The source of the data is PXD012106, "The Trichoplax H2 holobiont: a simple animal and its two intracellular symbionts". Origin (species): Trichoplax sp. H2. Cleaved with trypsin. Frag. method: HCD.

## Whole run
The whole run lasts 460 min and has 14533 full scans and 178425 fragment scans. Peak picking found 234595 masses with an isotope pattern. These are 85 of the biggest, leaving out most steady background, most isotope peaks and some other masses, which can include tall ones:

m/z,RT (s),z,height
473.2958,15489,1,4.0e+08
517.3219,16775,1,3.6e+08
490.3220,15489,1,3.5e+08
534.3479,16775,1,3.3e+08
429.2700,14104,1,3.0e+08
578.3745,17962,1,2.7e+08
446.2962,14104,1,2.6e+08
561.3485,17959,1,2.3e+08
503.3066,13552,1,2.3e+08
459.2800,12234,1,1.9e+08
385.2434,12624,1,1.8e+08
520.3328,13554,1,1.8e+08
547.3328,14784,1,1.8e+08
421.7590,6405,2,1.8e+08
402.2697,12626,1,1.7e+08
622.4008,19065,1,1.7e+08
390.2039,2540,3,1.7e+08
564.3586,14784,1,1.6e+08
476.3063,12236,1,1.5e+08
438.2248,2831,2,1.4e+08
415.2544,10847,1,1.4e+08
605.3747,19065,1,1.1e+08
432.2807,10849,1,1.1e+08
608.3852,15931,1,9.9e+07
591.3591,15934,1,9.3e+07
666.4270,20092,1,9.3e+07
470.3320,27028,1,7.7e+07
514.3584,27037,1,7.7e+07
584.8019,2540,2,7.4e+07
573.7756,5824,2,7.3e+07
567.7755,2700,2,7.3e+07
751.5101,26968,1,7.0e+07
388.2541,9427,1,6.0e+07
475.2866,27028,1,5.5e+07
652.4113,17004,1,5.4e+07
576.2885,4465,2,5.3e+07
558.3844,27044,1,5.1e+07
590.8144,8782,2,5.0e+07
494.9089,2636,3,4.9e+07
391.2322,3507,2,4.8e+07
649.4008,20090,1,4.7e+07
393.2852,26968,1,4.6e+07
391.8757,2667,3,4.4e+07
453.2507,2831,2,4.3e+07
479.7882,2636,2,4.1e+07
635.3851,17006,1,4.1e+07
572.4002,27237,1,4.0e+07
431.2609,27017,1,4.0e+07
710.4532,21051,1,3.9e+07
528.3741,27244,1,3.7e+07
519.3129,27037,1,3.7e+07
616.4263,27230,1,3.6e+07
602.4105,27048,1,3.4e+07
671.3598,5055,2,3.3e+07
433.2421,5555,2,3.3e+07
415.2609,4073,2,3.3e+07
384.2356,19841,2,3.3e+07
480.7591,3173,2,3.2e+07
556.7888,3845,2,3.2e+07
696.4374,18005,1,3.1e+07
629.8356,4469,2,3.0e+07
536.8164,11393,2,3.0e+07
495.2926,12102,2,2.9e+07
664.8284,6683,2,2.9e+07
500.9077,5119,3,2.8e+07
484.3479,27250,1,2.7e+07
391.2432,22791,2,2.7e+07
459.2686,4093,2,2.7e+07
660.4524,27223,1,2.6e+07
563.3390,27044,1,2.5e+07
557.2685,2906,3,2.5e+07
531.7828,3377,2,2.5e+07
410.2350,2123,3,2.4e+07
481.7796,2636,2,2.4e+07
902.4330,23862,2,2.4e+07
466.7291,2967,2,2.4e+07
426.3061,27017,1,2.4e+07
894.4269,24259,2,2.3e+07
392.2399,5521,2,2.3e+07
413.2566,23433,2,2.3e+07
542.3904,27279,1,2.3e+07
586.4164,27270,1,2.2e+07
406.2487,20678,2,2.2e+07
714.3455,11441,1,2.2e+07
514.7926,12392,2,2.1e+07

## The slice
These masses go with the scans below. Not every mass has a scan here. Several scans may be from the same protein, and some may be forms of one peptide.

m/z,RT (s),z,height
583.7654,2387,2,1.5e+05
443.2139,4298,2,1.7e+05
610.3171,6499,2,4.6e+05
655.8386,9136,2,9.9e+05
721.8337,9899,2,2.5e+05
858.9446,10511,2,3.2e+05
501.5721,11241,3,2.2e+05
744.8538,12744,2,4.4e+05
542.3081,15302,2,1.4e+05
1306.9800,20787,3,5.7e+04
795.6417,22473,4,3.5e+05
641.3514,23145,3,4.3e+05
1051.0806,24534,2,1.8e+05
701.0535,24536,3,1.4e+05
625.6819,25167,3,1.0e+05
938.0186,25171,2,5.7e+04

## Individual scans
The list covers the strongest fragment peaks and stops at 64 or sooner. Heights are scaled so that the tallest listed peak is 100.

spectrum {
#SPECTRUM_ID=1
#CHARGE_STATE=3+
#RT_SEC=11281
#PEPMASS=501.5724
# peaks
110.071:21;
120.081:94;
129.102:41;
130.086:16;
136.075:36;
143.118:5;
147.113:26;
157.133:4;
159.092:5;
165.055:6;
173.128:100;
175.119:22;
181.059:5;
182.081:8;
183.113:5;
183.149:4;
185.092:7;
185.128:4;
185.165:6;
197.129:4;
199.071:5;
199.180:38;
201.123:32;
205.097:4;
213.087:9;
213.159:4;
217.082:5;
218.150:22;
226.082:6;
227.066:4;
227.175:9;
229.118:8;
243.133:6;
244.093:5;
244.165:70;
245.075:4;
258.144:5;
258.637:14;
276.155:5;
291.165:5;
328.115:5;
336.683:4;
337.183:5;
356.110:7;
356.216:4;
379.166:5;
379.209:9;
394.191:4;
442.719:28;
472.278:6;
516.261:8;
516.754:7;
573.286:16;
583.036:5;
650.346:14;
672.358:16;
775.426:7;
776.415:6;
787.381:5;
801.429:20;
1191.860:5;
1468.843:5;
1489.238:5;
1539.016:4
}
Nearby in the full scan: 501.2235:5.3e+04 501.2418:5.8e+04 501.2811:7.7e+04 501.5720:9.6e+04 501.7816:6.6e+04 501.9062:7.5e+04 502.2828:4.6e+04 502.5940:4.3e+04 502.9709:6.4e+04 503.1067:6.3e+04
Assigned peaks: y1 +R 175.119; y3 +FG 379.209; y4 +H 516.261; y4^2+ 258.637; y5 +G 573.286; y6 +V 672.358; y6^2+ 336.683; y7 +D 787.381; y7^2+ 394.191; y8^2+ +P 442.719; b2 +QD 244.093; b2-18 226.082; b2-17 227.066; b3-17 356.110; immonium H 110.071; immonium F 120.081
Peptide call: QDEVFPDVGHFGR
Est. probability: 99%
Protein: methylcrotonoyl-CoA carboxylase (TRIADDRAFT_37004, B3RHY6, Trichoplax adhaerens)

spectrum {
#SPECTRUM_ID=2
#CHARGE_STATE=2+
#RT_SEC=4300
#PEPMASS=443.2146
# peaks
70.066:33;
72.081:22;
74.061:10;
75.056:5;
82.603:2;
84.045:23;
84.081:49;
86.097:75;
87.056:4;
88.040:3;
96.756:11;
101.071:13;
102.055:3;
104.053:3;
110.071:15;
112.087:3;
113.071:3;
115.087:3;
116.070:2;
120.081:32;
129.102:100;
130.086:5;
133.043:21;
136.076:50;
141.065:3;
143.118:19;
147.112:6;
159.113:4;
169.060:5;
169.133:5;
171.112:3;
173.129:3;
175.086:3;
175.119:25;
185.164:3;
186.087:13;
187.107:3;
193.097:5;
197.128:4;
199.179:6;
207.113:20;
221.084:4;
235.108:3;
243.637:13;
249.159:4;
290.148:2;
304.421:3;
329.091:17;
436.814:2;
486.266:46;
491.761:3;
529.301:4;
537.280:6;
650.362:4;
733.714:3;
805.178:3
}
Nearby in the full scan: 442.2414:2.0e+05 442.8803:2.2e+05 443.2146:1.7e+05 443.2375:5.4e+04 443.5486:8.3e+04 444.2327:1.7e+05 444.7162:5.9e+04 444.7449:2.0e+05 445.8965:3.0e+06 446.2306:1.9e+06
Assigned peaks: none made
Peptide call: none found

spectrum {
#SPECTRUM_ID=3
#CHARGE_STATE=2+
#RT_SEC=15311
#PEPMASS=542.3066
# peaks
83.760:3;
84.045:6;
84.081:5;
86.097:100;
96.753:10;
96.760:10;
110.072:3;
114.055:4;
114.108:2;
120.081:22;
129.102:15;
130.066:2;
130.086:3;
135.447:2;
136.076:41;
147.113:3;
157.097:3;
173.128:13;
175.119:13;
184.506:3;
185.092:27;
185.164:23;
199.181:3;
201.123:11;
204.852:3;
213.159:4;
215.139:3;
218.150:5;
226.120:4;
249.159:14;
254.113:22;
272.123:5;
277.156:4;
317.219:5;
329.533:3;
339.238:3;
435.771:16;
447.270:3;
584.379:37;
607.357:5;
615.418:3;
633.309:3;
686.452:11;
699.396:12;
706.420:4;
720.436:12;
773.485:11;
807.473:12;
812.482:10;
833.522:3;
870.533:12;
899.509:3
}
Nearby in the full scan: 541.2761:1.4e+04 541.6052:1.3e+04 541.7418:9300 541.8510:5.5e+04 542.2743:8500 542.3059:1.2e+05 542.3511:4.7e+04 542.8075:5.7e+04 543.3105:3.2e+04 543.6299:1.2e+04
Assigned peaks: y1 +K 147.113; y2 +A 218.150; y3 +V 317.219; y6 +PLG 584.379; y7 +D 699.396; y8 +I 812.482; y9 +S 899.509; b1 +[Acetyl]-A 114.055; b2 +A 185.092; b3 +S 272.123; y1-18 129.102; y1-17 130.086; y2-17 201.123; b3-18 254.113; a2 157.097; immonium K-17 84.081; immonium L/I 86.097
Peptide call: [Acetyl]-AASIDPLGVAK
Est. probability: 99%
Protein: Macro domain-containing protein (TRIADDRAFT_56509, B3RYC4, Trichoplax adhaerens)

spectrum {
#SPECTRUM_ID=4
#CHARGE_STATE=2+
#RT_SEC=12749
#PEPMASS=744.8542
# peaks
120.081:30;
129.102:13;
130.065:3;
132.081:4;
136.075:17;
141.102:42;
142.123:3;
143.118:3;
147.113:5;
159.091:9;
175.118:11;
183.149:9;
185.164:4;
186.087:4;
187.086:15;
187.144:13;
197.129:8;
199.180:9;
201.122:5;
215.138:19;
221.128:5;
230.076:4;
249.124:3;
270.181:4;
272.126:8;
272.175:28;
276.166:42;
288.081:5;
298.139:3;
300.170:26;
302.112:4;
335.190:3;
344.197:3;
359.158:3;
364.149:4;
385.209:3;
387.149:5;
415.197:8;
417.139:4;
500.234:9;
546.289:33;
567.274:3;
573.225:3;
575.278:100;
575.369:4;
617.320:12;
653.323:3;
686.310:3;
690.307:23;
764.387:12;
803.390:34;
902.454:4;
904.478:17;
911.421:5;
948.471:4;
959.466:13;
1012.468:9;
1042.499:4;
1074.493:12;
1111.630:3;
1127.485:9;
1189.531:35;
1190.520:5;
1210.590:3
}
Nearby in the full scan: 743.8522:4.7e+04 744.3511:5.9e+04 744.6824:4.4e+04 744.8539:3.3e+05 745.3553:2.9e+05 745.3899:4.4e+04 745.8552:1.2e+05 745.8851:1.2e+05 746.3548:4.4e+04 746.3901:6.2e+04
Assigned peaks: y1 +R 175.118; y2 +T 276.166; y5 +PSD 575.278; y6 +D 690.307; y7 +I 803.390; y8 +V 902.454; y9 +G 959.466; y10 +D 1074.493; y11 +D 1189.531; b2 +LW 300.170; b3 +D 415.197; b6 +DGV 686.310; a2 272.175; GVI internal 270.181; DGV internal 272.126; DDG internal 288.081; WD internal 302.112; DGVI internal 385.209; DDGV internal 387.149; WDD internal 417.139; immonium W 159.091
Peptide call: LWDDGVIDPSDTR
Est. probability: 99%
Protein: methylcrotonoyl-CoA carboxylase (TRIADDRAFT_37004, B3RHY6, Trichoplax adhaerens)

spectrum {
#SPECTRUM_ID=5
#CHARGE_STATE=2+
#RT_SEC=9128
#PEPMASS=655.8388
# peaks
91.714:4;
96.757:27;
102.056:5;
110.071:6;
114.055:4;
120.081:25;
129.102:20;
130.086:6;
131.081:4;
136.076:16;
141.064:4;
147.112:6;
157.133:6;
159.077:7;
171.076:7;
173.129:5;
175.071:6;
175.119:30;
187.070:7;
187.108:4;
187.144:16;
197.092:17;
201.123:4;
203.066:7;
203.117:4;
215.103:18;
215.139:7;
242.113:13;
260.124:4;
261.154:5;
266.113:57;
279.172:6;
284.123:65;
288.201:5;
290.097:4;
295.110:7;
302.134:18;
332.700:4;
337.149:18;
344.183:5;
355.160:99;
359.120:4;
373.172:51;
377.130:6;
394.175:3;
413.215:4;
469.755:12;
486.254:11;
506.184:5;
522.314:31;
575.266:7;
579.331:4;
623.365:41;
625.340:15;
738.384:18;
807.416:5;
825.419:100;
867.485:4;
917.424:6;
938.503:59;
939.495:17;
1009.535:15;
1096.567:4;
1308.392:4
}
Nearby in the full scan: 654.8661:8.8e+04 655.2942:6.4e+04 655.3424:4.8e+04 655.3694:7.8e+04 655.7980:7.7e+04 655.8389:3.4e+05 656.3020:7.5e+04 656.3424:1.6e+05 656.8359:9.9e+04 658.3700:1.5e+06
Assigned peaks: y1 +R 175.119; y2 +L 288.201; y4 +PH 522.314; y5 +T 623.365; y6 +D 738.384; y7 +S 825.419; y7^2+ 413.215; y8 +I 938.503; y8^2+ 469.755; y9 +A 1009.535; y10 +S 1096.567; b1 +[Acetyl]-A 114.055; b2 +T 215.103; b3 +S 302.134; b4 +A 373.172; b5 +I 486.254; y7-18 807.416; b2-18 197.092; b3-18 284.123; b4-18 355.160; a2 187.108; SA-28 internal 131.081; SA-18 internal 141.064; SA internal 159.077; IS-28 internal 173.129; SD-28 internal 175.071; IS internal 201.123; SD internal 203.066; TSA-18 internal 242.113; TSA internal 260.124; immonium H 110.071
Peptide call: [Acetyl]-ATSAISDTPHLR
Est. probability: 99%
Protein: Galactose-1-phosphate uridylyltransferase (TRIADDRAFT_30823, B3S7Z6, Trichoplax adhaerens)

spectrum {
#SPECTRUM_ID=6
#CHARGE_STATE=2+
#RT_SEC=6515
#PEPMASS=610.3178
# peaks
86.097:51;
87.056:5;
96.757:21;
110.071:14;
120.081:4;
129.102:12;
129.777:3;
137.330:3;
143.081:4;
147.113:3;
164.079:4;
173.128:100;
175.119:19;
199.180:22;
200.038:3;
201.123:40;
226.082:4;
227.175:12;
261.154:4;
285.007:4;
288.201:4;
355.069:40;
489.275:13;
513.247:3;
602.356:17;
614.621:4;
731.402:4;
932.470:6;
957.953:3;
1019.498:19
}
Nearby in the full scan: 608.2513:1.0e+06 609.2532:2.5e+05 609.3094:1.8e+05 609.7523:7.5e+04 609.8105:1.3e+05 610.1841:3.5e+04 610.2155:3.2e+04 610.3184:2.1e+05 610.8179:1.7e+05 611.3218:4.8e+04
Assigned peaks: y1 +R 175.119; y2 +I 288.201; y4 +NS 489.275; y5 +I 602.356; y6 +E 731.402; y8 +SN 932.470; y9 +S 1019.498; b2 +SL 201.123; a2 173.128; immonium L/I 86.097; immonium N 87.056
Peptide call: SLSSNEINSIR
Est. probability: 99%
Protein: Metalloendopeptidase (TRIADDRAFT_54934, B3RTE3, Trichoplax adhaerens)

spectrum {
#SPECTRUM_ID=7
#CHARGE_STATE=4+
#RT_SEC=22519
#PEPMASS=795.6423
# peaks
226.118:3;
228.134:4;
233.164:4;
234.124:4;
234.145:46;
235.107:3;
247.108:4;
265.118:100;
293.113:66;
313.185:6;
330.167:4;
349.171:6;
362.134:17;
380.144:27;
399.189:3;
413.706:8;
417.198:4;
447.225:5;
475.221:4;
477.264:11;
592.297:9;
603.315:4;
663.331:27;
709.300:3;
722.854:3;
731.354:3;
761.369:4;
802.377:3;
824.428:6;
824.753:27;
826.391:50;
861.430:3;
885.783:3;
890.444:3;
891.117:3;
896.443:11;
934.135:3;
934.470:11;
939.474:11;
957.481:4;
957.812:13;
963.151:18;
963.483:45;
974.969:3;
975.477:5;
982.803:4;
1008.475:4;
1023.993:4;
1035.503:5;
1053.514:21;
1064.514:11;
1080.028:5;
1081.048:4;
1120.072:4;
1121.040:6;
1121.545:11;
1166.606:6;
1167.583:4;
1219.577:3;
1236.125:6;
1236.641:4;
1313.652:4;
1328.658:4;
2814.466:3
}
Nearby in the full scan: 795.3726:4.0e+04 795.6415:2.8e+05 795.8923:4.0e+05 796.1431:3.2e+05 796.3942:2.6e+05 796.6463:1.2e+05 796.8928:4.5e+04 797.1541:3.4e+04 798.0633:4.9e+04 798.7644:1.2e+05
Assigned peaks: none made
Peptide call: no peptide assigned

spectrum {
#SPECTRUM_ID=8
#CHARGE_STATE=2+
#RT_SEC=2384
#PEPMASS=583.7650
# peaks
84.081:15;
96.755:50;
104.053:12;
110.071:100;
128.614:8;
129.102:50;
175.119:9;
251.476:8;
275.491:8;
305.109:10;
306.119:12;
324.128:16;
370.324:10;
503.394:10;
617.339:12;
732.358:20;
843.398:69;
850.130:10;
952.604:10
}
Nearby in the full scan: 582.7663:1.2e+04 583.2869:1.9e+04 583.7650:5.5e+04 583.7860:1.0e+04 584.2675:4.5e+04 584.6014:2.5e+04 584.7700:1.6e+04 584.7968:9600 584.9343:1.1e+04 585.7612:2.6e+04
Assigned peaks: y1 +R 175.119; y7 843.398; b3 +EGH 324.128; b3-18 306.119; immonium H 110.071
Peptide call: EGHPYYSSAR
Est. probability: 60%
Lower-ranked matches: something unlisted, probability 40%
Protein: methylcrotonoyl-CoA carboxylase (TRIADDRAFT_37004, B3RHY6, Trichoplax adhaerens), if the peptide is right

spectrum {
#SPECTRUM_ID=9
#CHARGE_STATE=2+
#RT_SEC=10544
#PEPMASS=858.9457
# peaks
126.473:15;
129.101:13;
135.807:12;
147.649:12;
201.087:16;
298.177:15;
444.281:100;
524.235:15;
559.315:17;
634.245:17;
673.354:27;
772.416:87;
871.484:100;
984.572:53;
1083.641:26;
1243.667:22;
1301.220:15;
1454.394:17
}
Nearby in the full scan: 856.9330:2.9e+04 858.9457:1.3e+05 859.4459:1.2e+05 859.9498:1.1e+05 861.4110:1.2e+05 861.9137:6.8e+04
Assigned peaks: y4 444.281; y5 +D 559.315; y6 +N 673.354; y7 +V 772.416; y8 +V 871.484; y9 +I 984.572; y10 +V 1083.641; y11 +C[Carbamidomethyl] 1243.667; b6 634.245; y1-18 129.101; PTV internal 298.177
Peptide call: VSGTEC[Carbamidomethyl]VIVVNDPTVK
Est. probability: 99%
Protein: methylcrotonoyl-CoA carboxylase (TRIADDRAFT_37004, B3RHY6, Trichoplax adhaerens)

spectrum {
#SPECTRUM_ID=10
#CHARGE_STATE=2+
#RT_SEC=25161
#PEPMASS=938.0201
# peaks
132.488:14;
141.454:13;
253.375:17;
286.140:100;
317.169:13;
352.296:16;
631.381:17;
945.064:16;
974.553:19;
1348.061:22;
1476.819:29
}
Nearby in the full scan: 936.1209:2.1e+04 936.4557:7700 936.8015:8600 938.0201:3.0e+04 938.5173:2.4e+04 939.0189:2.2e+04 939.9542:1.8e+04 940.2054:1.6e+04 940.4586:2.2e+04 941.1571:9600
Assigned peaks: y5 631.381; y8 +MVI 974.553; y12 1476.819; b3 +VAD 286.140
Peptide call: VADLPYLEMVILETLR
Est. probability: 90%
Protein: Cytochrome P450 (TRIADDRAFT_56214, B3RXH8, Trichoplax adhaerens)

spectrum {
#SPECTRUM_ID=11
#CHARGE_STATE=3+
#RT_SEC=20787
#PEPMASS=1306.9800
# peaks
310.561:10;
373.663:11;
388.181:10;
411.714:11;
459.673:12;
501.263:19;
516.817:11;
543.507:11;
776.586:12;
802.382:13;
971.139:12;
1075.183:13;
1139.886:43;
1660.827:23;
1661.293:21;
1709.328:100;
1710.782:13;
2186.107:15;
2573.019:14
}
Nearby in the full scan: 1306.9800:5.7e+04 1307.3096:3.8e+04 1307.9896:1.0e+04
Assigned peaks: none made
Peptide call: no confident match

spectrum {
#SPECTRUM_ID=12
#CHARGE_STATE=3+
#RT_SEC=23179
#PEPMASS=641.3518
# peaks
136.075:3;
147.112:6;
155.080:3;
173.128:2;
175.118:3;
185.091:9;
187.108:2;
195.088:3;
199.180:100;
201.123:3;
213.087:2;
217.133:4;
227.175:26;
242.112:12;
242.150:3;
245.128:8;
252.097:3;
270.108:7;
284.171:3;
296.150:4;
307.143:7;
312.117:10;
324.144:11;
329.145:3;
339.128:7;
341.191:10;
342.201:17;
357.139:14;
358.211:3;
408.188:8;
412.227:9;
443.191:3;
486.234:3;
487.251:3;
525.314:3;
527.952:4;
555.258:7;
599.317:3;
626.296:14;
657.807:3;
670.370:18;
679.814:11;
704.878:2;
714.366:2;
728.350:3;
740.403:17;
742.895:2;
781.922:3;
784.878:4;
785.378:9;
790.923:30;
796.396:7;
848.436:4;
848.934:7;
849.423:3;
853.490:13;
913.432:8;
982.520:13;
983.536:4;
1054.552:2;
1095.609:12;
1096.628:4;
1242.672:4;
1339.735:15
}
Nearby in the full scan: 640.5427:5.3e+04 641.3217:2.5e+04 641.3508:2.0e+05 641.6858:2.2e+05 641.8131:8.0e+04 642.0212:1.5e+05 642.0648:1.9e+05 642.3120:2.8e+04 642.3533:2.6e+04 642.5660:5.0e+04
Assigned peaks: y1 +K 147.112; y2 +H 284.171; y3 +G 341.191; y4 +A 412.227; y5 +L 525.314; y7 +SQ 740.403; y8 +L 853.490; y9 +E 982.520; y10 +L 1095.609; y11 +F 1242.672; y12 +P 1339.735; y12^2+ 670.370; y15^2+ +PGS 790.923; y16^2+ +D 848.436; b2 +LI 227.175; b3 +D 342.201; y13-18^2+ 704.878; y15-18^2+ 781.922; a2 199.180; PG internal 155.080; LS-28 internal 173.128; SP internal 185.091; GH internal 195.088; LS internal 201.123; DP internal 213.087; PF-28 internal 217.133; PGS internal 242.112; QL internal 242.150; PF internal 245.128; DPG internal 270.108; DPGS internal 357.139; PFL internal 358.211; PGSPF internal 486.234; PFLE internal 487.251; PGSPFL internal 599.317; y16^2+ isotope 848.934
Peptide call: LIDPGSPFLELSQLAGHK
Est. probability: 99%
Protein: methylcrotonoyl-CoA carboxylase (TRIADDRAFT_37004, B3RHY6, Trichoplax adhaerens)

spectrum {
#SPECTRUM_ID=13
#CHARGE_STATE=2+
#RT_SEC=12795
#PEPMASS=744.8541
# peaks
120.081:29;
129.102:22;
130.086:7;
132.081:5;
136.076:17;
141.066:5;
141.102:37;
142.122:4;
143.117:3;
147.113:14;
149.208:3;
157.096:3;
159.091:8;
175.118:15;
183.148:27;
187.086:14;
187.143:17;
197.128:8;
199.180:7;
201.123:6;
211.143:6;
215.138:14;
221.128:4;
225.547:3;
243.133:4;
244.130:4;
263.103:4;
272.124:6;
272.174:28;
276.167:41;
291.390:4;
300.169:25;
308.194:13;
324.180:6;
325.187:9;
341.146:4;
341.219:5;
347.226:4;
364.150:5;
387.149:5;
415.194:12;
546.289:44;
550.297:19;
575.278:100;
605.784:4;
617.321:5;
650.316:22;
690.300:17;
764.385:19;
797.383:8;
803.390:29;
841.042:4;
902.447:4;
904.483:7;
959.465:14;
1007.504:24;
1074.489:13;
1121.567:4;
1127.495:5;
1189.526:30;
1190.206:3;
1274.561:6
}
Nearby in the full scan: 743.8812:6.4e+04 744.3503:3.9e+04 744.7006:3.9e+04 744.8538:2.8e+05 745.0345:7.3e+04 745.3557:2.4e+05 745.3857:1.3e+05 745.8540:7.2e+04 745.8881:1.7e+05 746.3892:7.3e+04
Same precursor as scan 4. The peaks in common include that scan's y2, y5, y6, y7, y8, y9, y10 and y11.
Assigned peaks: y1 +R 175.118; y2 +T 276.167; y5 +PSD 575.278; y6 +D 690.300; y7 +I 803.390; y8 +V 902.447; y9 +G 959.465; y10 +D 1074.489; y11 +D 1189.526; b2 +LW 300.169; b3 +D 415.194; a2 272.174; GV-28 internal 129.102; GV internal 157.096; DGV internal 272.124; DDGV internal 387.149; immonium W 159.091
Peptide call: LWDDGVIDPSDTR
Est. probability: 99%
Protein: methylcrotonoyl-CoA carboxylase (TRIADDRAFT_37004, B3RHY6, Trichoplax adhaerens)

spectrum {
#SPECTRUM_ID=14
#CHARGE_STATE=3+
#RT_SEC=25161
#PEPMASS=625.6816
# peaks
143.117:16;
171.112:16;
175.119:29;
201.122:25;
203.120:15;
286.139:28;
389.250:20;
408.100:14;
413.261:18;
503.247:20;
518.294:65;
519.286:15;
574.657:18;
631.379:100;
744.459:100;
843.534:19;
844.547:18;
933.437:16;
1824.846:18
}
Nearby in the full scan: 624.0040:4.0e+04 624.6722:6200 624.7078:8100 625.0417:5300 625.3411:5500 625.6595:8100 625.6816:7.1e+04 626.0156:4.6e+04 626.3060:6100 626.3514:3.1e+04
Assigned peaks: y1 +R 175.119; y3 +TL 389.250; y4 +E 518.294; y5 +L 631.379; y6 +I 744.459; y7 +V 843.534; b2 +VA 171.112; b3 +D 286.139; y7-18^2+ 413.261; a2 143.117; PYLE internal 503.247
Peptide call: VADLPYLEMVILETLR
Est. probability: 99%
Protein: Cytochrome P450 (TRIADDRAFT_56214, B3RXH8, Trichoplax adhaerens)

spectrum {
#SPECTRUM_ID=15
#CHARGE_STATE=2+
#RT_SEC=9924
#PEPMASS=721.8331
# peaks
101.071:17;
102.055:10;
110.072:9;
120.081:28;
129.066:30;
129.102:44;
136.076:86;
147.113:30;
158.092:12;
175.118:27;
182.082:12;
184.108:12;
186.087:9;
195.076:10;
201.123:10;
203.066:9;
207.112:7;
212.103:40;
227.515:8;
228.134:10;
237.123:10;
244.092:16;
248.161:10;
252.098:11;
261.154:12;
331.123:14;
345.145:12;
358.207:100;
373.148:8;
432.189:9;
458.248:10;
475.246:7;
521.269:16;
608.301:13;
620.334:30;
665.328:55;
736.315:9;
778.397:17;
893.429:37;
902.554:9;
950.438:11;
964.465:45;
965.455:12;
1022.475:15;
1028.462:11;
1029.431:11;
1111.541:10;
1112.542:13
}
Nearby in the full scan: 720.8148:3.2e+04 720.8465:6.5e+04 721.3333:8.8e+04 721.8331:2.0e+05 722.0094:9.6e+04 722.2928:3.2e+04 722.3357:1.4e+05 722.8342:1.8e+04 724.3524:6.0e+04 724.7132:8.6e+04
Assigned peaks: y1 +K 147.113; y2 +N 261.154; y3 +P 358.207; y4 +Y 521.269; y5 +S 608.301; y6 +G 665.328; y7 +I 778.397; y8 +D 893.429; y9 +A 964.465; y10 +F 1111.541; b2 +GA 129.066; b3 +D 244.092; b4 +S 331.123; y1-18 129.102; a2 101.071; PN-28 internal 184.108; DS internal 203.066; PN internal 212.103; immonium F 120.081; immonium Y 136.076; y10 isotope 1112.542
Peptide call: GADSFADIGSYPNK via the M+1 peak
Est. probability: 99%
Protein: Metalloendopeptidase (TRIADDRAFT_54934, B3RTE3, Trichoplax adhaerens)

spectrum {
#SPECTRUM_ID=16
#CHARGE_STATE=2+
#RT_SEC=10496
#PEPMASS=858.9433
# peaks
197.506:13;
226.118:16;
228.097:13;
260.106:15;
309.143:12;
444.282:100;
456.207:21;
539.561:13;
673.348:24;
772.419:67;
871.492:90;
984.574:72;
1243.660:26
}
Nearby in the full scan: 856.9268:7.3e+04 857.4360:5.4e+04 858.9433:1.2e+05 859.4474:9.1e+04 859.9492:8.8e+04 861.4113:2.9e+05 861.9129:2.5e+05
The same precursor as scan 9. The peaks in common include scan 9's y4, y6, y7, y8, y9 and y11.
Assigned peaks: y4 444.282; y6 +ND 673.348; y7 +V 772.419; y8 +V 871.492; y9 +I 984.574; y11 +C[Carbamidomethyl]V 1243.660; b3-18 226.118; b5-18 456.207; C[Carbamidomethyl]V internal 260.106
Peptide call: VSGTEC[Carbamidomethyl]VIVVNDPTVK
Est. probability: 90%
Protein: methylcrotonoyl-CoA carboxylase (TRIADDRAFT_37004, B3RHY6, Trichoplax adhaerens)

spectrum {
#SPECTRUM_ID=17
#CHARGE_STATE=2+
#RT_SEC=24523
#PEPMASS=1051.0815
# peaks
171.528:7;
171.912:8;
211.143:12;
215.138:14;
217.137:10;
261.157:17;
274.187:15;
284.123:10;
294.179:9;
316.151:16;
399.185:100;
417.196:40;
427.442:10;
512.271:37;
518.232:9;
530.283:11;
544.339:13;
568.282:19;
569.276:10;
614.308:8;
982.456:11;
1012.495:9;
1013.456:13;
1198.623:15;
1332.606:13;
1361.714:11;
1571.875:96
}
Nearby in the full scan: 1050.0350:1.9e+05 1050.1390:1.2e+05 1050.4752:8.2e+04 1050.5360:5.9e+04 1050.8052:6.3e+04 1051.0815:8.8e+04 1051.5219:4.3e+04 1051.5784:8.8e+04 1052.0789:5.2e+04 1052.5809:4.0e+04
Assigned peaks: y2 +NK 261.157; y5 +AVI 544.339; y12 1361.714; y14 +PL 1571.875; b3 +SDL 316.151; b4 +T 417.196; b5 +L 530.283; b4-18 399.185; b5-18 512.271; LP internal 211.143; LT internal 215.138
Peptide call: SDLTLPLMTETEILAVINK
Est. probability: 90%
Protein: Galactose-1-phosphate uridylyltransferase (TRIADDRAFT_30823, B3S7Z6, Trichoplax adhaerens)

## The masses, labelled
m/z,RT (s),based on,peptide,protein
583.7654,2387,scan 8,EGHPYYSSAR (uncertain),"methylcrotonoyl-CoA carboxylase (B3RHY6), if the peptide is right"
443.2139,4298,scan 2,unlabelled,-
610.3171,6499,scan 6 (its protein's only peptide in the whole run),SLSSNEINSIR,Metalloendopeptidase (B3RTE3) (rests on one peptide)
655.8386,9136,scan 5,[Acetyl]-ATSAISDTPHLR,Galactose-1-phosphate uridylyltransferase (B3S7Z6)
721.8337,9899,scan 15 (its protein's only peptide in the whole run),GADSFADIGSYPNK via the M+1 peak,Metalloendopeptidase (B3RTE3) (rests on one peptide)
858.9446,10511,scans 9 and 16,VSGTEC[Carbamidomethyl]VIVVNDPTVK,methylcrotonoyl-CoA carboxylase (B3RHY6)
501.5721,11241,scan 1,QDEVFPDVGHFGR,methylcrotonoyl-CoA carboxylase (B3RHY6)
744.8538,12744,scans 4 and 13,LWDDGVIDPSDTR,methylcrotonoyl-CoA carboxylase (B3RHY6)
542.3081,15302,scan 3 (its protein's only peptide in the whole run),[Acetyl]-AASIDPLGVAK,Macro domain-containing protein (B3RYC4) (rests on one peptide)
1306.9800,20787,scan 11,unlabelled,-
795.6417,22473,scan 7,unlabelled,-
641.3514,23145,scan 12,LIDPGSPFLELSQLAGHK,methylcrotonoyl-CoA carboxylase (B3RHY6)
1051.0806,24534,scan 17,SDLTLPLMTETEILAVINK,Galactose-1-phosphate uridylyltransferase (B3S7Z6)
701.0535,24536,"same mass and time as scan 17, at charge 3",SDLTLPLMTETEILAVINK,Galactose-1-phosphate uridylyltransferase (B3S7Z6)
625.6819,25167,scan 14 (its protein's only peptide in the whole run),VADLPYLEMVILETLR,Cytochrome P450 (B3RXH8) (rests on one peptide)
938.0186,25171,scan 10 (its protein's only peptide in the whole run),VADLPYLEMVILETLR,Cytochrome P450 (B3RXH8) (rests on one peptide)

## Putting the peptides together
- Scans 1, 4, 9, 12, 13 and 16: 4 peptides of methylcrotonoyl-CoA carboxylase (TRIADDRAFT_37004, B3RHY6, Trichoplax adhaerens). These scans cover residues 42-59, 78-93, 133-145 and 478-490 of its 515 residues. Scan 8 may belong here too.
- Scans 5 and 17: 2 peptides of Galactose-1-phosphate uridylyltransferase (TRIADDRAFT_30823, B3S7Z6, Trichoplax adhaerens). These scans cover residues 2-13 and 111-129 of its 345 residues.
- Scans 6 and 15: 2 peptides of Metalloendopeptidase (TRIADDRAFT_54934, B3RTE3, Trichoplax adhaerens). These scans cover residues 444-457 and 616-626 of its 657 residues.